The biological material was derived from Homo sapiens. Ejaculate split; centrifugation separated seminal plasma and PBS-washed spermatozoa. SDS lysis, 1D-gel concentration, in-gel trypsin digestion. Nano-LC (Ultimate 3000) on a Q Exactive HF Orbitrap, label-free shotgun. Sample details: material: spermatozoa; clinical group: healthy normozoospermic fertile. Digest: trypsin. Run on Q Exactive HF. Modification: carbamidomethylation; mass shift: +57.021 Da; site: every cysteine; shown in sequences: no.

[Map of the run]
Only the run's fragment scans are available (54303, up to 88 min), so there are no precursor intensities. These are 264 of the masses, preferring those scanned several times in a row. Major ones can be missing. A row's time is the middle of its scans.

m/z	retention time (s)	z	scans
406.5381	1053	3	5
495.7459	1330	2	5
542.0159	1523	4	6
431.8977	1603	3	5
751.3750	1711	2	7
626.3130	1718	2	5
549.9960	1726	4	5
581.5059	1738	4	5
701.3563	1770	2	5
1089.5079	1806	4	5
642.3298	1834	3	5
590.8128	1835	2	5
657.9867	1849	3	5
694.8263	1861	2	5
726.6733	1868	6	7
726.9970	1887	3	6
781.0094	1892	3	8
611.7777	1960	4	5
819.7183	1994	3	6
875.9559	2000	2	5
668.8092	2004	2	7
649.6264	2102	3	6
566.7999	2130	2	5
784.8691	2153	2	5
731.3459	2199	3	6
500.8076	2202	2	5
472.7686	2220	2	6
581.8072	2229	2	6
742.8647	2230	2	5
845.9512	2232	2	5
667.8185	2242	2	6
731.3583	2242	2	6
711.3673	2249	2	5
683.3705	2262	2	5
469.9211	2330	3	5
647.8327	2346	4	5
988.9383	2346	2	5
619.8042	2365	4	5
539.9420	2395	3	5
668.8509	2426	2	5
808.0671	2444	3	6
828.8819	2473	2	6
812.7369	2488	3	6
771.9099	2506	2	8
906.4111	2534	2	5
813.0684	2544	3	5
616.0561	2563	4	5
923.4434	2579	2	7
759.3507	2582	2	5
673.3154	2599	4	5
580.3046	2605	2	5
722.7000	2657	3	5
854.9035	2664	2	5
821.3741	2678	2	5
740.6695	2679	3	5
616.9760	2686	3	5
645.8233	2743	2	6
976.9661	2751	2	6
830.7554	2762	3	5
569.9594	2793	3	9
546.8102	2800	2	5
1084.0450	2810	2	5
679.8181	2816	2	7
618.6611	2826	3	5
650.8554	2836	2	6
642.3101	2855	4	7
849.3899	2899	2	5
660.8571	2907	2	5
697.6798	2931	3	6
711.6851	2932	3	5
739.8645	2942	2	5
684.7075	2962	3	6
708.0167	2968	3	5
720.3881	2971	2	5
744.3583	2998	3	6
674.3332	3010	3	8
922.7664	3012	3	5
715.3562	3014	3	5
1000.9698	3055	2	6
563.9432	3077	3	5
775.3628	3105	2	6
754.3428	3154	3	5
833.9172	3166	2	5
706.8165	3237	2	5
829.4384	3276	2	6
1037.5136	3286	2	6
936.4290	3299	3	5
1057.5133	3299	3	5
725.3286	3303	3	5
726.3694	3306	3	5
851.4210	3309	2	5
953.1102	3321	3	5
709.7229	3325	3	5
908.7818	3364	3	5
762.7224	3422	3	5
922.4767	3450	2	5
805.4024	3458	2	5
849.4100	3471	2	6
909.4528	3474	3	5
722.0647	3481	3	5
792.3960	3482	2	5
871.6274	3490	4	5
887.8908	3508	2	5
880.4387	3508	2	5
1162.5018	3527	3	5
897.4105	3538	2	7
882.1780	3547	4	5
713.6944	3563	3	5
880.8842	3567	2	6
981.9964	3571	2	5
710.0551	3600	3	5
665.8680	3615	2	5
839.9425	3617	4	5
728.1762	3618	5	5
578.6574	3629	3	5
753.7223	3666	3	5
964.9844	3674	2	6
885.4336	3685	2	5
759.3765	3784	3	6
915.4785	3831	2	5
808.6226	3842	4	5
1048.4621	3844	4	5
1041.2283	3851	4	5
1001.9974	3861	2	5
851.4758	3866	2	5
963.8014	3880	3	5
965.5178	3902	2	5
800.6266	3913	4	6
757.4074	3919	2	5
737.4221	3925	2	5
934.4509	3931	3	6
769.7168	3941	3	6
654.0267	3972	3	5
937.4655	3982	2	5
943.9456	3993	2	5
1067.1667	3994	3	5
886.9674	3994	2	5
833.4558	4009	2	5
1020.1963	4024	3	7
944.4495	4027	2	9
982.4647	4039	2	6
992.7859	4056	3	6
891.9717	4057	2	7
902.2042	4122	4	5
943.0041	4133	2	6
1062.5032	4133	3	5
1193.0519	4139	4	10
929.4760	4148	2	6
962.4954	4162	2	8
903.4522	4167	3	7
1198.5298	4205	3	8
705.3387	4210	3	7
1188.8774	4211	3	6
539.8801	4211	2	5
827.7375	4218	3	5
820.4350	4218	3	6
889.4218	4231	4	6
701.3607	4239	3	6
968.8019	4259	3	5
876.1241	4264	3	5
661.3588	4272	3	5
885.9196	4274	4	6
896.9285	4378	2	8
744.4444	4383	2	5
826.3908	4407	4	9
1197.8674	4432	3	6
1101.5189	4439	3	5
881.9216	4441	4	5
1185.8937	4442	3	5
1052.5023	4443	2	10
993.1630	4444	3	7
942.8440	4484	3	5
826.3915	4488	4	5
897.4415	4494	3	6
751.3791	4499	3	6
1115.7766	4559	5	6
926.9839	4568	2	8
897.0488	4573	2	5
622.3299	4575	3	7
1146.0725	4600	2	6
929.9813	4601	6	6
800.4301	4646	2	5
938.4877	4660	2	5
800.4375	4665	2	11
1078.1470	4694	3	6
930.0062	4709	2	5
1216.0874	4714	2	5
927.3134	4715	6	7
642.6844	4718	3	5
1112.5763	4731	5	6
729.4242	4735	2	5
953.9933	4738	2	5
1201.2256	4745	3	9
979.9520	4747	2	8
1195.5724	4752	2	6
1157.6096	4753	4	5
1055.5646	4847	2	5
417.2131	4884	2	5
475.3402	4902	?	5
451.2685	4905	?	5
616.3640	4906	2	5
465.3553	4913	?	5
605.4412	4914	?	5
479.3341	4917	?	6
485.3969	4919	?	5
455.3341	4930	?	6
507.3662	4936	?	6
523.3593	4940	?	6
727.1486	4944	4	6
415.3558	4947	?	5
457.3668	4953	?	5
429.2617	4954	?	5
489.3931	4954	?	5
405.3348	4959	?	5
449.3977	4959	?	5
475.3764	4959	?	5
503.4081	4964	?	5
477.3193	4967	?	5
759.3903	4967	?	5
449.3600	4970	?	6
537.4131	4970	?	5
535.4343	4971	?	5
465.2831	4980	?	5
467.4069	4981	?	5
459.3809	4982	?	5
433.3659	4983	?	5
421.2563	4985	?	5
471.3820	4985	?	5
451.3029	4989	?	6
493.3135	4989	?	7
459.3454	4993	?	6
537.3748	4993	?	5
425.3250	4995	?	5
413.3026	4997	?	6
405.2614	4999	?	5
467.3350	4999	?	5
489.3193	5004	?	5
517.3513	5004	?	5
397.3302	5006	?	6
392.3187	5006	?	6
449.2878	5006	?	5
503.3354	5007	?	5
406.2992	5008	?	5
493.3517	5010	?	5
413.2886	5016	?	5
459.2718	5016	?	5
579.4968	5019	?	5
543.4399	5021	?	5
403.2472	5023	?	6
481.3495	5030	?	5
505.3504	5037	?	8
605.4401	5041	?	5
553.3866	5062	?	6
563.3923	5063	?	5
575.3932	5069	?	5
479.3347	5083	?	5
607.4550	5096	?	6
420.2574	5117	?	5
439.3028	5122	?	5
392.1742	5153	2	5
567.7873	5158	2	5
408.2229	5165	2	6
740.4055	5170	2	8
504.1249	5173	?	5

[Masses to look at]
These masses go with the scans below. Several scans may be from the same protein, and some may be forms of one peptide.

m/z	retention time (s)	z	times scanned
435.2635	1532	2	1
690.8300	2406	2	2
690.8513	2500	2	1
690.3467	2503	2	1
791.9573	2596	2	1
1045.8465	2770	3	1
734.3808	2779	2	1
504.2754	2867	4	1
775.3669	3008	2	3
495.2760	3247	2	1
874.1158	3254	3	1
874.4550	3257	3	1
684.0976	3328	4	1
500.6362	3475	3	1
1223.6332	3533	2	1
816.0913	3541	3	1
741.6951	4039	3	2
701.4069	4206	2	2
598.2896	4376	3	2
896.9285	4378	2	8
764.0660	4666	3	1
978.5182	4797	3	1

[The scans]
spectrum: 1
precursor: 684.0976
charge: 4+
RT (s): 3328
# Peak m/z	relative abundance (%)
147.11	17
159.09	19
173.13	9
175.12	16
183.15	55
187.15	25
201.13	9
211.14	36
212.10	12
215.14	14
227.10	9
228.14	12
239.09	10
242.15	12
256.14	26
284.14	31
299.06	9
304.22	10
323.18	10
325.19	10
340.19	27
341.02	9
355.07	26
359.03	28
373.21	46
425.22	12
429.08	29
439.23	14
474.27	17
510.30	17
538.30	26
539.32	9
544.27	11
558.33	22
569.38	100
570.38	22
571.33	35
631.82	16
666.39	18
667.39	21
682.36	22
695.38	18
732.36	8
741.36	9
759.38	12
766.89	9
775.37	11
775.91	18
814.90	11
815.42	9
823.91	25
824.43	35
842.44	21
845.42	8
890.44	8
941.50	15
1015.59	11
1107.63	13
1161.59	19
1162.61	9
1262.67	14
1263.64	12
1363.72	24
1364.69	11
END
Peptide matches: {"GGIPLEFGSQTPWTTGYVFHGKPEK": "high, 90%"}
From: DnaJ homolog subfamily B member 13 (DNAJB13, P59910)
Peak annotations: [(147.11, "y1"), (159.09, "immonium W"), (228.14, "b3"), (242.15, "y4-18(2+)"), (323.18, "int HGK"), (325.19, "b4"), (340.19, "int PLE"), (373.21, "y3"), (544.27, "y9-17(2+)"), (558.33, "y5"), (631.82, "y11(2+)"), (682.36, "y12(2+)"), (695.38, "y6"), (766.89, "y13-17(2+)"), (814.90, "y14-18(2+)"), (823.91, "y14(2+)"), (824.43, "y7-18"), (842.44, "y7"), (1161.59, "y10"), (1262.67, "y11"), (1363.72, "y12")]

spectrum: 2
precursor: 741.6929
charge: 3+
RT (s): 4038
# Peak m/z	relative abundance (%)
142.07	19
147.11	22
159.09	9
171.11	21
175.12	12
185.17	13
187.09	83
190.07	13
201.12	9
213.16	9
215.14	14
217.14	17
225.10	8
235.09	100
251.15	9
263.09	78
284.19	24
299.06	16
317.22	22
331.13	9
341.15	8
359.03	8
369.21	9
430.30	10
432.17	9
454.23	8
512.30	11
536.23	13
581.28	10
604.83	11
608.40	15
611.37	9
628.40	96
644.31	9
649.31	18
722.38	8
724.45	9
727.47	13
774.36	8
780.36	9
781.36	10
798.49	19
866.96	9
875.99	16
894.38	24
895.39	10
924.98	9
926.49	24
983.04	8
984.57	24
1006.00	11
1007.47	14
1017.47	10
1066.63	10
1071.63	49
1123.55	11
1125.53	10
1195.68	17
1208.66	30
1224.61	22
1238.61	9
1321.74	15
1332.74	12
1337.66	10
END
Peptide matches: {"TSNKIDDIETVINMLCNSR": "high, 90%"}
From: Sperm equatorial segment protein 1 (SPESP1, Q6UW49)
Peak annotations: [(175.12, "y1"), (536.23, "y4"), (649.31, "y5"), (722.38, "b13(2+)"), (774.36, "b7"), (780.36, "y6"), (894.38, "y7"), (1007.47, "y8")]
Probable second peptide in the scan: VALVLSGCGVYDGTEIHEASAILVHLSR, 4+, precursor 742.39. Ions: b2 171.11, y4 512.30, y5 611.37, y6 724.45, y12 1332.74

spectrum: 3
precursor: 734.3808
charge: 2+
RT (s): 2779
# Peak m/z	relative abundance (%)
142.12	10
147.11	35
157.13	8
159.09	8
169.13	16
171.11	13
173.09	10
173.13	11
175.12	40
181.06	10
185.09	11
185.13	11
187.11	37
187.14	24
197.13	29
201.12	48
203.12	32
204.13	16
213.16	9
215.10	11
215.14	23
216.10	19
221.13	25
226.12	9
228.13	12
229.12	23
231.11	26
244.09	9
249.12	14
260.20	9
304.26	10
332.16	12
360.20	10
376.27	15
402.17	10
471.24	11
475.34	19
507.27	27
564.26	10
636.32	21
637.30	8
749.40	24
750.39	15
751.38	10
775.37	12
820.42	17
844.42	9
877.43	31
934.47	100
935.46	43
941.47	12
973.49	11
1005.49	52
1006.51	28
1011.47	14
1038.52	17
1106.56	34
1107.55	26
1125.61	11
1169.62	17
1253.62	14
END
Peptide matches: {"LTFTAGGAIEFGQR": "very high, 99%"}
From: WW domain-binding protein 2 (WBP2, Q969T9)
Peak annotations: [(175.12, "y1"), (187.14, "a2"), (197.13, "b2-18"), (215.14, "b2"), (360.20, "y3"), (507.27, "y4"), (636.32, "y5"), (749.40, "y6"), (820.42, "y7"), (934.47, "y9"), (1005.49, "y10"), (1106.56, "y11"), (1253.62, "y12")]

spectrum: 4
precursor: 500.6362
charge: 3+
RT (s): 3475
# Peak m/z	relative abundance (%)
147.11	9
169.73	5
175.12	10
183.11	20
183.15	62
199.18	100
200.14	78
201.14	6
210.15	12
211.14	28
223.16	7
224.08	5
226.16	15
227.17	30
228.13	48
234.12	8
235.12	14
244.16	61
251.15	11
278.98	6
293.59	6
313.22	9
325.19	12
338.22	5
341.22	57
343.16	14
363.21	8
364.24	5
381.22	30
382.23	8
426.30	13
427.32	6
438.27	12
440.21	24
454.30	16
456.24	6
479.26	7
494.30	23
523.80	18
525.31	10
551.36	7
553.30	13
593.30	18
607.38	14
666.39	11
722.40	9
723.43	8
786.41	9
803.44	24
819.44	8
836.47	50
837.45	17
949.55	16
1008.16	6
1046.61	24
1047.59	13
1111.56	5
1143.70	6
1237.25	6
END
Peptide matches: {"LLNIPINDIIHPK": "very high, 99%"}
From: DnaJ homolog subfamily B member 13 (DNAJB13, P59910)
Peak annotations: [(147.11, "y1"), (183.15, "int IP-28"), (199.18, "a2"), (200.14, "int LN-28"), (211.14, "int IP"), (223.16, "int IH-28"), (226.16, "y2-18"), (227.17, "b2"), (228.13, "int LN"), (235.12, "int HP"), (244.16, "y2"), (251.15, "int IH"), (325.19, "int NIP"), (341.22, "b3"), (364.24, "int IIH"), (381.22, "y3"), (426.30, "a4"), (440.21, "int PIND"), (454.30, "b4"), (456.24, "int INDI"), (479.26, "int DIIH"), (494.30, "y4"), (523.80, "y9(2+)"), (551.36, "b5"), (553.30, "int PINDI"), (607.38, "y5"), (819.44, "y7-17"), (836.47, "y7"), (949.55, "y8"), (1046.61, "y9")]

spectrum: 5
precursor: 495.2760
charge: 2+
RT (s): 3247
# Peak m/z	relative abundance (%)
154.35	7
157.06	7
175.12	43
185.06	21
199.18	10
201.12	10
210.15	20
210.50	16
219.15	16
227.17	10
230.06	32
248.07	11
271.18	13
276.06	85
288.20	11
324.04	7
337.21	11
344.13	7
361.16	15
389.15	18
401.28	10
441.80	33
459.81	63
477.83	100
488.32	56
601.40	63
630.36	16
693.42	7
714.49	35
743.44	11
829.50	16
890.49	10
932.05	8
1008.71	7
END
Peptide matches: {"CDILSILR": "very high, 99%"}
From: Ubiquitin thioesterase OTUB2 (OTUB2, Q96DC9)
Peak annotations: [(175.12, "y1"), (199.18, "int IL-28"), (201.12, "int LS"), (227.17, "int IL"), (248.07, "a2"), (271.18, "y2-17"), (276.06, "b2"), (288.20, "y2"), (361.16, "a3"), (389.15, "b3"), (401.28, "y3"), (488.32, "y4"), (601.40, "y5"), (714.49, "y6"), (829.50, "y7")]

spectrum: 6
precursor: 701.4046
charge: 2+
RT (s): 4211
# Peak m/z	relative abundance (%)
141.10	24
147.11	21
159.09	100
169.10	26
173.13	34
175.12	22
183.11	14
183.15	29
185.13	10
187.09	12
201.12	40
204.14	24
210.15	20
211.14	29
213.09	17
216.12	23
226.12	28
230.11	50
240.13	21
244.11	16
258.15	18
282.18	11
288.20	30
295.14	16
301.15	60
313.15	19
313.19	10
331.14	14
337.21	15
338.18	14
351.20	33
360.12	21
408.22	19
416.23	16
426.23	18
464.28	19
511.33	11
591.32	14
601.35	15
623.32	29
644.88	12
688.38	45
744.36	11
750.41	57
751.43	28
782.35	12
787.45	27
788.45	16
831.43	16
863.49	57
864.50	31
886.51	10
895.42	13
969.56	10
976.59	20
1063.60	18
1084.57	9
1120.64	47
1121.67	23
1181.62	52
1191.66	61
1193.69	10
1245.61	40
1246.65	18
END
Peptide matches: {"LPAGSILGYLELR": "high, 90%"}
From: Uncharacterized protein SPEM3 (SPEM3, A0A1B0GUW6)
Peak annotations: [(175.12, "y1"), (183.15, "a2"), (211.14, "b2"), (226.12, "int PAG"), (282.18, "b3"), (288.20, "y2"), (313.15, "int PAGS"), (408.22, "b5-18"), (426.23, "b5"), (644.88, "y12(2+)"), (750.41, "y6"), (863.49, "y7"), (976.59, "y8"), (1063.60, "y9"), (1120.64, "y10"), (1191.66, "y11")]
Probable second peptide in the scan: ISGWTQALPDM(ox)VVSHLFGK, 3+, precursor 701.36. Ions: y1 147.11, b2 201.12, y2 204.14, b3 258.15, y3 351.20, y4 464.28, y6 688.38, y8 886.51

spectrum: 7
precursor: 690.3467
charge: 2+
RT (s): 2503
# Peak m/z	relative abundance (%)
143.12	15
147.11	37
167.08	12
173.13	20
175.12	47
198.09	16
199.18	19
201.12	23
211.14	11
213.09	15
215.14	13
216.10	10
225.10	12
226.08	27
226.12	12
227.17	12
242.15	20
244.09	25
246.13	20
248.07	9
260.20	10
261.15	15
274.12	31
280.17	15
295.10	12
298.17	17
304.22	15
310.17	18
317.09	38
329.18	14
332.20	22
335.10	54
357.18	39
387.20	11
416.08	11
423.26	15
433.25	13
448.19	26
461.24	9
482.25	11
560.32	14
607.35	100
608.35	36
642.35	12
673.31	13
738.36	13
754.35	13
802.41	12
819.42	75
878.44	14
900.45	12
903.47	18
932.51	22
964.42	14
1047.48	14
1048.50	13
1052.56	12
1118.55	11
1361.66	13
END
Peptide matches: {"SSCLIPDPSLYK": "very high, 99%"}
From: Uncharacterized protein SPEM3 (SPEM3, A0A1B0GUW6)
Peak annotations: [(147.11, "y1"), (280.17, "int PSL-18"), (298.17, "int PSL"), (310.17, "y2"), (317.09, "b3-18"), (335.10, "b3"), (387.20, "int CLI"), (423.26, "y3"), (448.19, "b4"), (461.24, "int PSLY"), (607.35, "y5"), (802.41, "y7-17"), (819.42, "y7"), (932.51, "y8")]

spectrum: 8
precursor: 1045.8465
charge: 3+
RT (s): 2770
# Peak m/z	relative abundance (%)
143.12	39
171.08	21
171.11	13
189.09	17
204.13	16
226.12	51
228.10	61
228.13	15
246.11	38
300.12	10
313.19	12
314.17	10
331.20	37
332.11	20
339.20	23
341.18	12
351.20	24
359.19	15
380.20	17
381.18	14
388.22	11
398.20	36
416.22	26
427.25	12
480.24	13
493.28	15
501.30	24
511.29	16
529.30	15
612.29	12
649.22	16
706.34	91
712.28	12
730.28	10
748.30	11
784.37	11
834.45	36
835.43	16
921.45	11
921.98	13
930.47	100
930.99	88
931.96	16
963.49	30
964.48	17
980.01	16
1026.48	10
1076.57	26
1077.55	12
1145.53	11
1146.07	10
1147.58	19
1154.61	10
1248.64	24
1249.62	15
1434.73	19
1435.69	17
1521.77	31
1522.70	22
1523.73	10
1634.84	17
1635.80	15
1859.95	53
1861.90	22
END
Peptide matches: {"STGIGISTESEDVPQLSGETAIEKPEEFGK": "very high, 99%"}
From: Sperm equatorial segment protein 1 (SPESP1, Q6UW49)
Peak annotations: [(143.12, "int GI-28"), (171.08, "b2-18"), (171.11, "int GI"), (189.09, "b2"), (204.13, "y2"), (226.12, "int PQ"), (228.10, "b3-18"), (228.13, "int GIG"), (246.11, "b3"), (314.17, "int AIE"), (331.20, "a4"), (332.11, "int SED"), (341.18, "b4-18"), (351.20, "y3"), (359.19, "b4"), (388.22, "a5"), (398.20, "b5-18"), (416.22, "b5"), (480.24, "y4"), (511.29, "b6-18"), (529.30, "b6"), (706.34, "y6"), (834.45, "y7"), (921.45, "y17-18(2+)"), (921.98, "y17-17(2+)"), (930.47, "y17(2+)"), (963.49, "y8"), (980.01, "y18(2+)"), (1076.57, "y9"), (1147.58, "y10"), (1248.64, "y11"), (1434.73, "y13"), (1521.77, "y14"), (1634.84, "y15"), (1859.95, "y17")]

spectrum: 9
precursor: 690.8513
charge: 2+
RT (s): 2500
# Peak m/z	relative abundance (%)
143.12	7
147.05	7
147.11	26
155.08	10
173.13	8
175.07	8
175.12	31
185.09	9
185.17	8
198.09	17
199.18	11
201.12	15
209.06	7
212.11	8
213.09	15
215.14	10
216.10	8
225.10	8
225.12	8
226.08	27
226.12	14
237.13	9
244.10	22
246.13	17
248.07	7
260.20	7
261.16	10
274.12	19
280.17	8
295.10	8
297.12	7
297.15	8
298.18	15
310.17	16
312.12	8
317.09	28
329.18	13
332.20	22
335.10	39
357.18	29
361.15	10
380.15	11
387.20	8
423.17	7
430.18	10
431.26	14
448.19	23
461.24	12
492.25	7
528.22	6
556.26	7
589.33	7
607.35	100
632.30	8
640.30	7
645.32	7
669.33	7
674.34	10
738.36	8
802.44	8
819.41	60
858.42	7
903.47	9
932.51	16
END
Peptide matches: {"SSCLIPDPSLYK with an M+1 precursor": "very high, 99%"}
From: Uncharacterized protein SPEM3 (SPEM3, A0A1B0GUW6)
Peak annotations: [(147.11, "y1"), (175.07, "b2"), (310.17, "y2"), (317.09, "b3-18"), (335.10, "b3"), (361.15, "int SCL"), (387.20, "int CLI"), (430.18, "b4-18"), (448.19, "b4"), (461.24, "int PSLY"), (589.33, "y5-18"), (607.35, "y5"), (819.41, "y7"), (932.51, "y8")]

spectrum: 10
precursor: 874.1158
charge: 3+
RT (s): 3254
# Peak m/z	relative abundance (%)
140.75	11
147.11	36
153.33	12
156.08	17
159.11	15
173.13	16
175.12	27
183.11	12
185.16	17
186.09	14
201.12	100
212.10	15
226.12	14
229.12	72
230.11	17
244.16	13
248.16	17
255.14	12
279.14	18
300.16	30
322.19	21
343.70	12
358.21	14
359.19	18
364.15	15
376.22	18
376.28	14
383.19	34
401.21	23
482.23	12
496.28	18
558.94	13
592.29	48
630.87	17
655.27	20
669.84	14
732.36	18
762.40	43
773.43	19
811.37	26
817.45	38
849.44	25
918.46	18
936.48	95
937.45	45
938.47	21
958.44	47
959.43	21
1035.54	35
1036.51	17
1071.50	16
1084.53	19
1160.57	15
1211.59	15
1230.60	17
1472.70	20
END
Peptide matches: {"DLATLFRPQEGQDLVSSGISEQTK with an M+1 precursor": "moderate, 80%", "DLATLFRPQEGQ(deam)DLVSSGISEQTK": "very low, 10%", "DLATLFRPQ(deam)EGQDLVSSGISEQTK": "very low, 5%"}
Either deamidation, or the instrument picked a heavier isotope.
From: Uncharacterized protein SPEM3 (SPEM3, A0A1B0GUW6)
Peak annotations for the first candidate: [(147.11, "y1"), (186.09, "int GQ"), (201.12, "a2"), (212.10, "int QT-18"), (226.12, "int PQ"), (229.12, "b2"), (230.11, "int QT"), (248.16, "y2"), (300.16, "b3"), (358.21, "y3-18"), (359.19, "y3-17"), (376.22, "y3"), (383.19, "b4-18"), (401.21, "b4"), (496.28, "b5-18"), (592.29, "y5"), (655.27, "int PQEGQD"), (669.84, "b12-18(2+)"), (762.40, "y7"), (817.45, "b7"), (849.44, "y8"), (918.46, "y9-18"), (936.48, "y9"), (1035.54, "y10"), (1160.57, "y21(2+)"), (1211.59, "b11-17")]

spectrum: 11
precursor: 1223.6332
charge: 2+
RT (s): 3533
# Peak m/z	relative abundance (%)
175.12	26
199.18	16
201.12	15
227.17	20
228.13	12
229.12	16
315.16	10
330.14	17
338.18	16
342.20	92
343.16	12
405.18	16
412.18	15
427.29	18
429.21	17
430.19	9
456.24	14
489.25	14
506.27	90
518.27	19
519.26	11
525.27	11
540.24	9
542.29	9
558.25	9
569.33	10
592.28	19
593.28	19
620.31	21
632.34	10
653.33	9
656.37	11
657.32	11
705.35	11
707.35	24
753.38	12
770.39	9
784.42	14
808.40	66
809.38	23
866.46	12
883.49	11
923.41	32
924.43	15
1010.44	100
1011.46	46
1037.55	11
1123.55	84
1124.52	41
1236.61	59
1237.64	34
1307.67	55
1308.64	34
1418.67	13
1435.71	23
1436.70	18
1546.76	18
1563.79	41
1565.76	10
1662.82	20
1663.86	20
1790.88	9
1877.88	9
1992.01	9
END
Peptide matches: {"ILDINSQVQQALLSDTSNPAYR": "very high, 99%"}
From: Sperm equatorial segment protein 1 (SPESP1, Q6UW49)
Peak annotations: [(175.12, "y1"), (199.18, "a2"), (201.12, "int LS"), (227.17, "b2"), (228.13, "int IN"), (229.12, "int LD"), (315.16, "int INS"), (330.14, "int NSQ"), (338.18, "y2"), (342.20, "b3"), (429.21, "int NSQV"), (430.19, "int DINS"), (489.25, "y4-17"), (506.27, "y4"), (569.33, "b5"), (620.31, "y5"), (656.37, "b6"), (707.35, "y6"), (784.42, "b7"), (808.40, "y7"), (866.46, "b8-17"), (883.49, "b8"), (923.41, "y8"), (1010.44, "y9"), (1123.55, "y10"), (1236.61, "y11"), (1307.67, "y12"), (1418.67, "y13-17"), (1435.71, "y13"), (1546.76, "y14-17"), (1563.79, "y14"), (1662.82, "y15"), (1790.88, "y16"), (1992.01, "y18")]

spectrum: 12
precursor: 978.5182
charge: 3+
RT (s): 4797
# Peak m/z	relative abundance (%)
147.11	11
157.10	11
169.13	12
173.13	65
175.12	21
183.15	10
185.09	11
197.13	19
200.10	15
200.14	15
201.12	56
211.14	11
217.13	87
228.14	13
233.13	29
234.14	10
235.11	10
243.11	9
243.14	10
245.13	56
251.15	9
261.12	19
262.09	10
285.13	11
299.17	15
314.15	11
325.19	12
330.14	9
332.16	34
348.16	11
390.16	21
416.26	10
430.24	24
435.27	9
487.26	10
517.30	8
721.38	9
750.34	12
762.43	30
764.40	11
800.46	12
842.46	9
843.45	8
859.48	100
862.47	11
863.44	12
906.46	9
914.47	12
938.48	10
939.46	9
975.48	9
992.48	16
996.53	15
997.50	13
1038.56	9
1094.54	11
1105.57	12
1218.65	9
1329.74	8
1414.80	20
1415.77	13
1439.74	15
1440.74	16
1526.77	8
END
Peptide matches: {"AQVVSNDLQTFSEVPVLIELQSSSWR with an M+1 precursor": "moderate, 80%", "AQVVSN(deam)DLQTFSEVPVLIELQSSSWR": "very low, 5%"}
Either deamidation, or the instrument picked a heavier isotope.
From: Uncharacterized protein SPEM3 (SPEM3, A0A1B0GUW6)
Peak annotations for the first candidate: [(175.12, "y1"), (200.10, "b2"), (299.17, "b3"), (750.34, "y6"), (863.44, "y7"), (938.48, "b9-17"), (992.48, "y8"), (1105.57, "y9"), (1218.65, "y10")]

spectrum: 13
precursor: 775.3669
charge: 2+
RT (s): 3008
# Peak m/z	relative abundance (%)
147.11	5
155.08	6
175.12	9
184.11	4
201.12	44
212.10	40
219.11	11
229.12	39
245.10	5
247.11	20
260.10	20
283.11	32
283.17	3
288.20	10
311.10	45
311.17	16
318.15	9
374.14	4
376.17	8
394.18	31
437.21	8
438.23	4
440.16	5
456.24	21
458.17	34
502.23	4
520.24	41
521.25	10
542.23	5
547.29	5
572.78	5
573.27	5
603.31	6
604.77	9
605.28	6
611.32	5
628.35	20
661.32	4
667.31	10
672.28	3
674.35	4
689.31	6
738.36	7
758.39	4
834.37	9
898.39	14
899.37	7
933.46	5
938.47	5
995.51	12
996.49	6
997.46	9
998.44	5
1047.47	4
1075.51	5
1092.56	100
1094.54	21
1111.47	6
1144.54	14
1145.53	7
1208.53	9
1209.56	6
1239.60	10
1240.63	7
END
Peptide matches: {"DLLPNVCAFPM(ox)EK": "moderate, 75%", "M(ox)YFPGYFPNELR": "very low, 15%"}
From: Kunitz-type protease inhibitor 3 (SPINT3, P49223), if the peptide is right
Peak annotations for the first candidate: [(147.11, "y1"), (201.12, "a2"), (229.12, "b2"), (311.17, "int PNV"), (374.14, "int PM(ox)E"), (502.23, "y4-18"), (520.24, "y4"), (604.77, "y10(2+)"), (661.32, "y11(2+)"), (667.31, "y5"), (689.31, "int PNVCAF"), (738.36, "y6"), (898.39, "y7"), (997.46, "y8"), (1111.47, "y9"), (1144.54, "y10-64"), (1208.53, "y10")]

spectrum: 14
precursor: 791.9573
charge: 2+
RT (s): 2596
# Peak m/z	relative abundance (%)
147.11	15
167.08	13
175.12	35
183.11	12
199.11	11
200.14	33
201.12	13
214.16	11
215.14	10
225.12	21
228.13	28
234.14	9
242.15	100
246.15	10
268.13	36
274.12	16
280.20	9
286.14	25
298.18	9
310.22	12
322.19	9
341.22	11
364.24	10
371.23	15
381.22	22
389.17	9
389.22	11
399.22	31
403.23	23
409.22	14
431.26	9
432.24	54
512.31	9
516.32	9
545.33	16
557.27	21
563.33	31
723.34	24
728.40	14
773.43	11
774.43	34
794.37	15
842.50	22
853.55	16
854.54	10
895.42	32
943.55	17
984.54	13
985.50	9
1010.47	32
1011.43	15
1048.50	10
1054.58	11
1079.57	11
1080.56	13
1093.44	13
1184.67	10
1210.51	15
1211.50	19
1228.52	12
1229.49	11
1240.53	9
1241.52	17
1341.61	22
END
Peptide matches: {"PSTLIQTPTVLPTSK": "very high, 99%"}
From: Uncharacterized protein SPEM3 (SPEM3, A0A1B0GUW6)
Peak annotations: [(147.11, "y1"), (167.08, "b2-18"), (234.14, "y2"), (268.13, "b3-18"), (286.14, "b3"), (371.23, "a4"), (381.22, "b4-18"), (399.22, "b4"), (432.24, "y4"), (512.31, "b5"), (545.33, "y5"), (842.50, "y8"), (943.55, "y9"), (1054.58, "y10-17"), (1184.67, "y11")]

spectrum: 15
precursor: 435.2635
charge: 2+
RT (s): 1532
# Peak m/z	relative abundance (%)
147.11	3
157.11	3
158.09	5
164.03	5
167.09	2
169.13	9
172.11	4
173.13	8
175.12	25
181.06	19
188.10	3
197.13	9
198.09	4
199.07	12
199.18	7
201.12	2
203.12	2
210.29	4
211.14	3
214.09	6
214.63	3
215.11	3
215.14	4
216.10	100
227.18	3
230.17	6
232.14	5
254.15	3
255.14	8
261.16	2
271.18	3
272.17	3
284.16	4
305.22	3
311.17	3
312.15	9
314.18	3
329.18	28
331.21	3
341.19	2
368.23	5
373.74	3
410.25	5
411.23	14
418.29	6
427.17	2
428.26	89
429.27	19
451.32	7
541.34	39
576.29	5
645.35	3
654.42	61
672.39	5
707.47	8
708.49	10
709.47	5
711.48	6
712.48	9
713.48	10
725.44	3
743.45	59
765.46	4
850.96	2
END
Peptide matches: {"SQLLPVGR": "very high, 99%"}
From: Sperm equatorial segment protein 1 (SPESP1, Q6UW49)
Peak annotations: [(157.11, "y1-18"), (158.09, "y1-17"), (169.13, "int PV-28"), (175.12, "y1"), (188.10, "a2"), (197.13, "int PV"), (198.09, "b2-18"), (199.07, "b2-17"), (211.14, "int LP"), (214.63, "y4(2+)"), (215.11, "y2-17"), (216.10, "b2"), (232.14, "y2"), (254.15, "int PVG"), (271.18, "y5(2+)"), (311.17, "b3-18"), (312.15, "b3-17"), (314.18, "y3-17"), (329.18, "b3"), (331.21, "y3"), (410.25, "y4-18"), (411.23, "y4-17"), (428.26, "y4"), (541.34, "y5"), (654.42, "y6"), (765.46, "y7-17")]

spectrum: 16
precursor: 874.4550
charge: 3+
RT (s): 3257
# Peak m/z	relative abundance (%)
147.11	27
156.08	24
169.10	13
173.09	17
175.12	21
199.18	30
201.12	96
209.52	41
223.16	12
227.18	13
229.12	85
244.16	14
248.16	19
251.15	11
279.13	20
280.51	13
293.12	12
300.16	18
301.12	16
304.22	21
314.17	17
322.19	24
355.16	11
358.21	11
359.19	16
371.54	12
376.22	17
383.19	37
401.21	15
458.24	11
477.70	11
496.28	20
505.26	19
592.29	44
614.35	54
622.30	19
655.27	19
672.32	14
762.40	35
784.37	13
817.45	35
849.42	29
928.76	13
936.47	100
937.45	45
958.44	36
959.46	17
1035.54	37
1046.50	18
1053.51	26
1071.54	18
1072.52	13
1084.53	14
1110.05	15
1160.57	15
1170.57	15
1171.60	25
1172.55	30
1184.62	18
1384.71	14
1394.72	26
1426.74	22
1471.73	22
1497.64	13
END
Peptide matches: {"DLATLFRPQEGQDLVSSGISEQTK with an M+2 precursor": "very high, 99%"}
From: Uncharacterized protein SPEM3 (SPEM3, A0A1B0GUW6)
Peak annotations: [(147.11, "y1"), (173.09, "int AT"), (201.12, "a2"), (229.12, "b2"), (248.16, "y2"), (300.16, "b3"), (358.21, "y3-18"), (359.19, "y3-17"), (376.22, "y3"), (383.19, "b4-18"), (401.21, "b4"), (496.28, "b5-18"), (505.26, "y4"), (592.29, "y5"), (655.27, "int PQEGQD"), (762.40, "y7"), (817.45, "b7"), (849.42, "y8"), (936.47, "y9"), (1035.54, "y10"), (1053.51, "y19(2+)"), (1160.57, "y21(2+)"), (1171.60, "b10"), (1471.73, "b13")]

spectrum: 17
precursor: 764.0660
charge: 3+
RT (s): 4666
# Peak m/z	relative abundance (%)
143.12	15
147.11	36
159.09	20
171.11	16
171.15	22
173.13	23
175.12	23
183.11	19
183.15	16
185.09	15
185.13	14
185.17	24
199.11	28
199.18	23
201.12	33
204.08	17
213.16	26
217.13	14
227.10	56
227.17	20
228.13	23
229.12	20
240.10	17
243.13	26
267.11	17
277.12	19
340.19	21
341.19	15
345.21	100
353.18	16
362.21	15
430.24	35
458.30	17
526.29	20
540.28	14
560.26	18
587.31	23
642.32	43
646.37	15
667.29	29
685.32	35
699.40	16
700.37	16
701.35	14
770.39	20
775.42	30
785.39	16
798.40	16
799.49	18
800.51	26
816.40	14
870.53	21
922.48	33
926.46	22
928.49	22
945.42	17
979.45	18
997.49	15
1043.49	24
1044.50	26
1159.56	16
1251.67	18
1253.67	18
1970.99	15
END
Peptide matches: {"EQLENALGAISLEFESTLPTK": "high, 90%"}
From: Dynein axonemal intermediate chain 2 (DNAI2, Q9GZS0)
Peak annotations: [(147.11, "y1"), (240.10, "b2-18"), (345.21, "y3"), (353.18, "b3-18"), (458.30, "y4"), (646.37, "y6"), (685.32, "b6"), (775.42, "y7"), (798.40, "b7"), (922.48, "y8"), (926.46, "b9")]

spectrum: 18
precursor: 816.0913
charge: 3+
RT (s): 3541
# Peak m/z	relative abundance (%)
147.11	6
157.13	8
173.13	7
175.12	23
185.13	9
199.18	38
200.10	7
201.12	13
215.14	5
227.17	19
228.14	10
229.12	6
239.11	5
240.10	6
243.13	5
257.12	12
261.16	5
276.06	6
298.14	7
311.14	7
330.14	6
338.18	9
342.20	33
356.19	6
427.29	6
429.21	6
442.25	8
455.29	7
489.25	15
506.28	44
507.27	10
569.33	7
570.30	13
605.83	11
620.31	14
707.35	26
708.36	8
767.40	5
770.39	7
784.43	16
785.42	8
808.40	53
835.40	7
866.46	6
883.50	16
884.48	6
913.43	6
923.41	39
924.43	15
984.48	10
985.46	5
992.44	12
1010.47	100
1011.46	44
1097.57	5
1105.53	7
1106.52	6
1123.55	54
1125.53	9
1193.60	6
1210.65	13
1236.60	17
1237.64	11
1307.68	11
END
Same neutral mass as scan 11, in a different charge state and at about the same time. Shared peaks include that scan's y4, y5, y6, y7, y8, y10, y11 and y12.
Peptide matches: {"ILDINSQVQQALLSDTSNPAYR": "very high, 99%"}
From: Sperm equatorial segment protein 1 (SPESP1, Q6UW49)
Peak annotations: [(157.13, "int AL-28"), (173.13, "int LS-28"), (175.12, "y1"), (185.13, "int AL"), (199.18, "a2"), (200.10, "int QA"), (201.12, "int LS"), (227.17, "b2"), (228.14, "int IN"), (229.12, "int LD"), (257.12, "int QQ"), (338.18, "y2"), (342.20, "b3"), (356.19, "int QVQ"), (429.21, "int NSQV"), (455.29, "b4"), (489.25, "y4-17"), (506.28, "y4"), (569.33, "b5"), (620.31, "y5"), (707.35, "y6"), (767.40, "b7-17"), (784.43, "b7"), (808.40, "y7"), (866.46, "b8-17"), (883.50, "b8"), (923.41, "y8"), (992.44, "y9-18"), (1010.47, "y9"), (1105.53, "y10-18"), (1106.52, "y10-17"), (1123.55, "y10"), (1193.60, "b11-17"), (1210.65, "b11"), (1236.60, "y11"), (1307.68, "y12")]

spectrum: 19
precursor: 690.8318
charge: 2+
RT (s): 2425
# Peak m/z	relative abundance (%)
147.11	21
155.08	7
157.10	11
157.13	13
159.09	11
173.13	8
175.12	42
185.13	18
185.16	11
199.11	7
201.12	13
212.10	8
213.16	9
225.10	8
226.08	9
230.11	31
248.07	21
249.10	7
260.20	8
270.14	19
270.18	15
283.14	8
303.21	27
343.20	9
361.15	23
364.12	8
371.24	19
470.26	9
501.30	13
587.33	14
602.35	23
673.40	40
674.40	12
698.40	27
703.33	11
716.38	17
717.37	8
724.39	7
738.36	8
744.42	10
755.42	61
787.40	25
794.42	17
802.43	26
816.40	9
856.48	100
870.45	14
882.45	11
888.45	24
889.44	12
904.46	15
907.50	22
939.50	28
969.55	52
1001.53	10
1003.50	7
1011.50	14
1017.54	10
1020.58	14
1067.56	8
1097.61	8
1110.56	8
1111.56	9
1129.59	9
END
Peptide matches: unassigned

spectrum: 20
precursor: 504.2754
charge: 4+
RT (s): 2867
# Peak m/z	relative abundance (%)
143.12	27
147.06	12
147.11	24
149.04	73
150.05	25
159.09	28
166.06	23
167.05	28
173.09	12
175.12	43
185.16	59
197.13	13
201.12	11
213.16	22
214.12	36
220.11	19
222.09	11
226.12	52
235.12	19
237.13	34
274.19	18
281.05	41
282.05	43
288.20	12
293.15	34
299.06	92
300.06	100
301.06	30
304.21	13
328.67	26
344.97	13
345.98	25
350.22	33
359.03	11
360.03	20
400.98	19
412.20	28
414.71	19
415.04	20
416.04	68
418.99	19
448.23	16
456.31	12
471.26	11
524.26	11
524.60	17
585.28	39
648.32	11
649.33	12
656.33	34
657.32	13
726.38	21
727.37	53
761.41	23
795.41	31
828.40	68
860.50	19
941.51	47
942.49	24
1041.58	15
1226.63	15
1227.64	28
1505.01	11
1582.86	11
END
Peptide matches: {"QTLQEDLLRRFPDLNR": "low, 50%"}
From: DNA mismatch repair protein Msh2 (MSH2, P43246), if the peptide is right
Peak annotations: [(175.12, "y1"), (471.26, "b4"), (761.41, "y6"), (828.40, "b7"), (941.51, "b8")]

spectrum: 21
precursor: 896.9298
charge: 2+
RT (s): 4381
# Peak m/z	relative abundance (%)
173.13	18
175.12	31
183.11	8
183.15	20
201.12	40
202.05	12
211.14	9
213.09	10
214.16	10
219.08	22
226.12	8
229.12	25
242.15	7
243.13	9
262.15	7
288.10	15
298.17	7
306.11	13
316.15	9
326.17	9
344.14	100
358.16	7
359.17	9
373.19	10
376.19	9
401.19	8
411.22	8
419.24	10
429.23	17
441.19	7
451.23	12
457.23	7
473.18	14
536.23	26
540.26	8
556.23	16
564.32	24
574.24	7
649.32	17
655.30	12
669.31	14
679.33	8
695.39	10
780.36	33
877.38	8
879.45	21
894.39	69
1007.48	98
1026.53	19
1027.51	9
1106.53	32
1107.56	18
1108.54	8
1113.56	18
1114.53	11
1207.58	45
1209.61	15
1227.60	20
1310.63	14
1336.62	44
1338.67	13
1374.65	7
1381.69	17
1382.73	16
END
Compared with scan 2, the neutral mass is about 430.21 Da lighter. Recurring here: scan 2's y1, y4, y5, y6, y7 and y8. Moved by the same mass: scan 2's b7 to 344.14 (b3 here).
Peptide matches: {"IDDIETVINMLCNSR": "very high, 99%"}
From: Sperm equatorial segment protein 1 (SPESP1, Q6UW49)
Peak annotations: [(175.12, "y1"), (201.12, "a2"), (229.12, "b2"), (243.13, "int IE"), (262.15, "y2"), (316.15, "a3"), (344.14, "b3"), (358.16, "int DIE"), (359.17, "y3-17"), (376.19, "y3"), (429.23, "a4"), (457.23, "b4"), (473.18, "int DDIE"), (536.23, "y4"), (649.32, "y5"), (669.31, "b6-18"), (780.36, "y6"), (877.38, "y7-17"), (894.39, "y7"), (1007.48, "y8"), (1106.53, "y9"), (1207.58, "y10"), (1336.62, "y11")]
Probable second peptide in the scan: AM(ox)SIM(ox)NSFVTDIFER, 2+, precursor 896.91. Ions: b2 219.08, b3 306.11, y3 451.23, y4 564.32, y7 879.45, y8 1026.53, y9 1113.56, y10 1227.60

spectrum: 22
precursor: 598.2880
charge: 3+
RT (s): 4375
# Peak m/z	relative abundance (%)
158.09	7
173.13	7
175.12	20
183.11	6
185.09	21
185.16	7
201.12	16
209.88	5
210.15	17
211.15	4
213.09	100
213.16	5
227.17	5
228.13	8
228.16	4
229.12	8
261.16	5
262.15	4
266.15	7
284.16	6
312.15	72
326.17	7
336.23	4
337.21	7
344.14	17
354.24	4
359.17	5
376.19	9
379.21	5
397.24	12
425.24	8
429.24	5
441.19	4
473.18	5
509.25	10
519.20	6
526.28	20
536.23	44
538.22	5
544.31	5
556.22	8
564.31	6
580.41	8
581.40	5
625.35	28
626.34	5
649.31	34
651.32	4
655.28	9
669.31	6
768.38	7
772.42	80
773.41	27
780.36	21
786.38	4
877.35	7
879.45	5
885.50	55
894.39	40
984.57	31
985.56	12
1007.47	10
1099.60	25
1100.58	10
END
Same neutral mass as scan 21, in a different charge state and at about the same time. The peaks in common include scan 21's y1, y2, y3, y4, y5, y6, y7 and y8.
Peptide matches: {"IDDIETVINMLCNSR": "very high, 99%"}
From: Sperm equatorial segment protein 1 (SPESP1, Q6UW49)
Peak annotations: [(158.09, "y1-17"), (175.12, "y1"), (201.12, "a2"), (229.12, "b2"), (262.15, "y2"), (344.14, "b3"), (359.17, "y3-17"), (376.19, "y3"), (519.20, "y4-17"), (536.23, "y4"), (649.31, "y5"), (669.31, "b6-18"), (768.38, "b7-18"), (780.36, "y6"), (786.38, "b7"), (877.35, "y7-17"), (894.39, "y7"), (1007.47, "y8")]

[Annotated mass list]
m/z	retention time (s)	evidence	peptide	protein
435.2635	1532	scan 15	SQLLPVGR	SPESP1
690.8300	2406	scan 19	no label	-
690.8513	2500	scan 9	SSCLIPDPSLYK with an M+1 precursor	SPEM3
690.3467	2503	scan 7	SSCLIPDPSLYK	SPEM3
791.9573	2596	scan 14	PSTLIQTPTVLPTSK	SPEM3
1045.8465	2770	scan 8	STGIGISTESEDVPQLSGETAIEKPEEFGK	SPESP1
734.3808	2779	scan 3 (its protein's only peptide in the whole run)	LTFTAGGAIEFGQR	WBP2 (rests on one peptide)
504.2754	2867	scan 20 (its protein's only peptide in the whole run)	QTLQEDLLRRFPDLNR (only a guess)	MSH2, if the peptide is right (rests on one peptide)
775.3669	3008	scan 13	DLLPNVCAFPM(ox)EK (uncertain)	SPINT3, if the peptide is right
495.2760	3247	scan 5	CDILSILR	OTUB2
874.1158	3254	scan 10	DLATLFRPQEGQDLVSSGISEQTK with an M+1 precursor (uncertain)	SPEM3
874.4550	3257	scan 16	DLATLFRPQEGQDLVSSGISEQTK with an M+2 precursor	SPEM3
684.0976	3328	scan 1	GGIPLEFGSQTPWTTGYVFHGKPEK	DNAJB13
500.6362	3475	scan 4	LLNIPINDIIHPK	DNAJB13
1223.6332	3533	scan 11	ILDINSQVQQALLSDTSNPAYR	SPESP1
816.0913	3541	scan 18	ILDINSQVQQALLSDTSNPAYR	SPESP1
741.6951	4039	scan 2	TSNKIDDIETVINMLCNSR	SPESP1
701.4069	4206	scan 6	LPAGSILGYLELR	SPEM3
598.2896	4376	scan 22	IDDIETVINMLCNSR	SPESP1
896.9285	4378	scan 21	IDDIETVINMLCNSR	SPESP1
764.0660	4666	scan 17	EQLENALGAISLEFESTLPTK	DNAI2
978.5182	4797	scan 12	AQVVSNDLQTFSEVPVLIELQSSSWR with an M+1 precursor (uncertain)	SPEM3

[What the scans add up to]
- Scans 1 and 4: 2 peptides of DnaJ homolog subfamily B member 13 (DNAJB13, P59910). These scans cover residues 74-98 and 256-268 of its 316 residues.
- Scans 2, 8, 11, 15, 18, 21 and 22: 5 peptides of Sperm equatorial segment protein 1 (SPESP1, Q6UW49). These scans cover residues 187-216, 230-251 and 281-307 of its 350 residues.
- Scans 6, 7, 9, 10, 12, 14 and 16: 5 peptides of Uncharacterized protein SPEM3 (SPEM3, A0A1B0GUW6). These scans cover residues 475-498, 507-519, 617-631, 1010-1021 and 1082-1107 of its 1196 residues.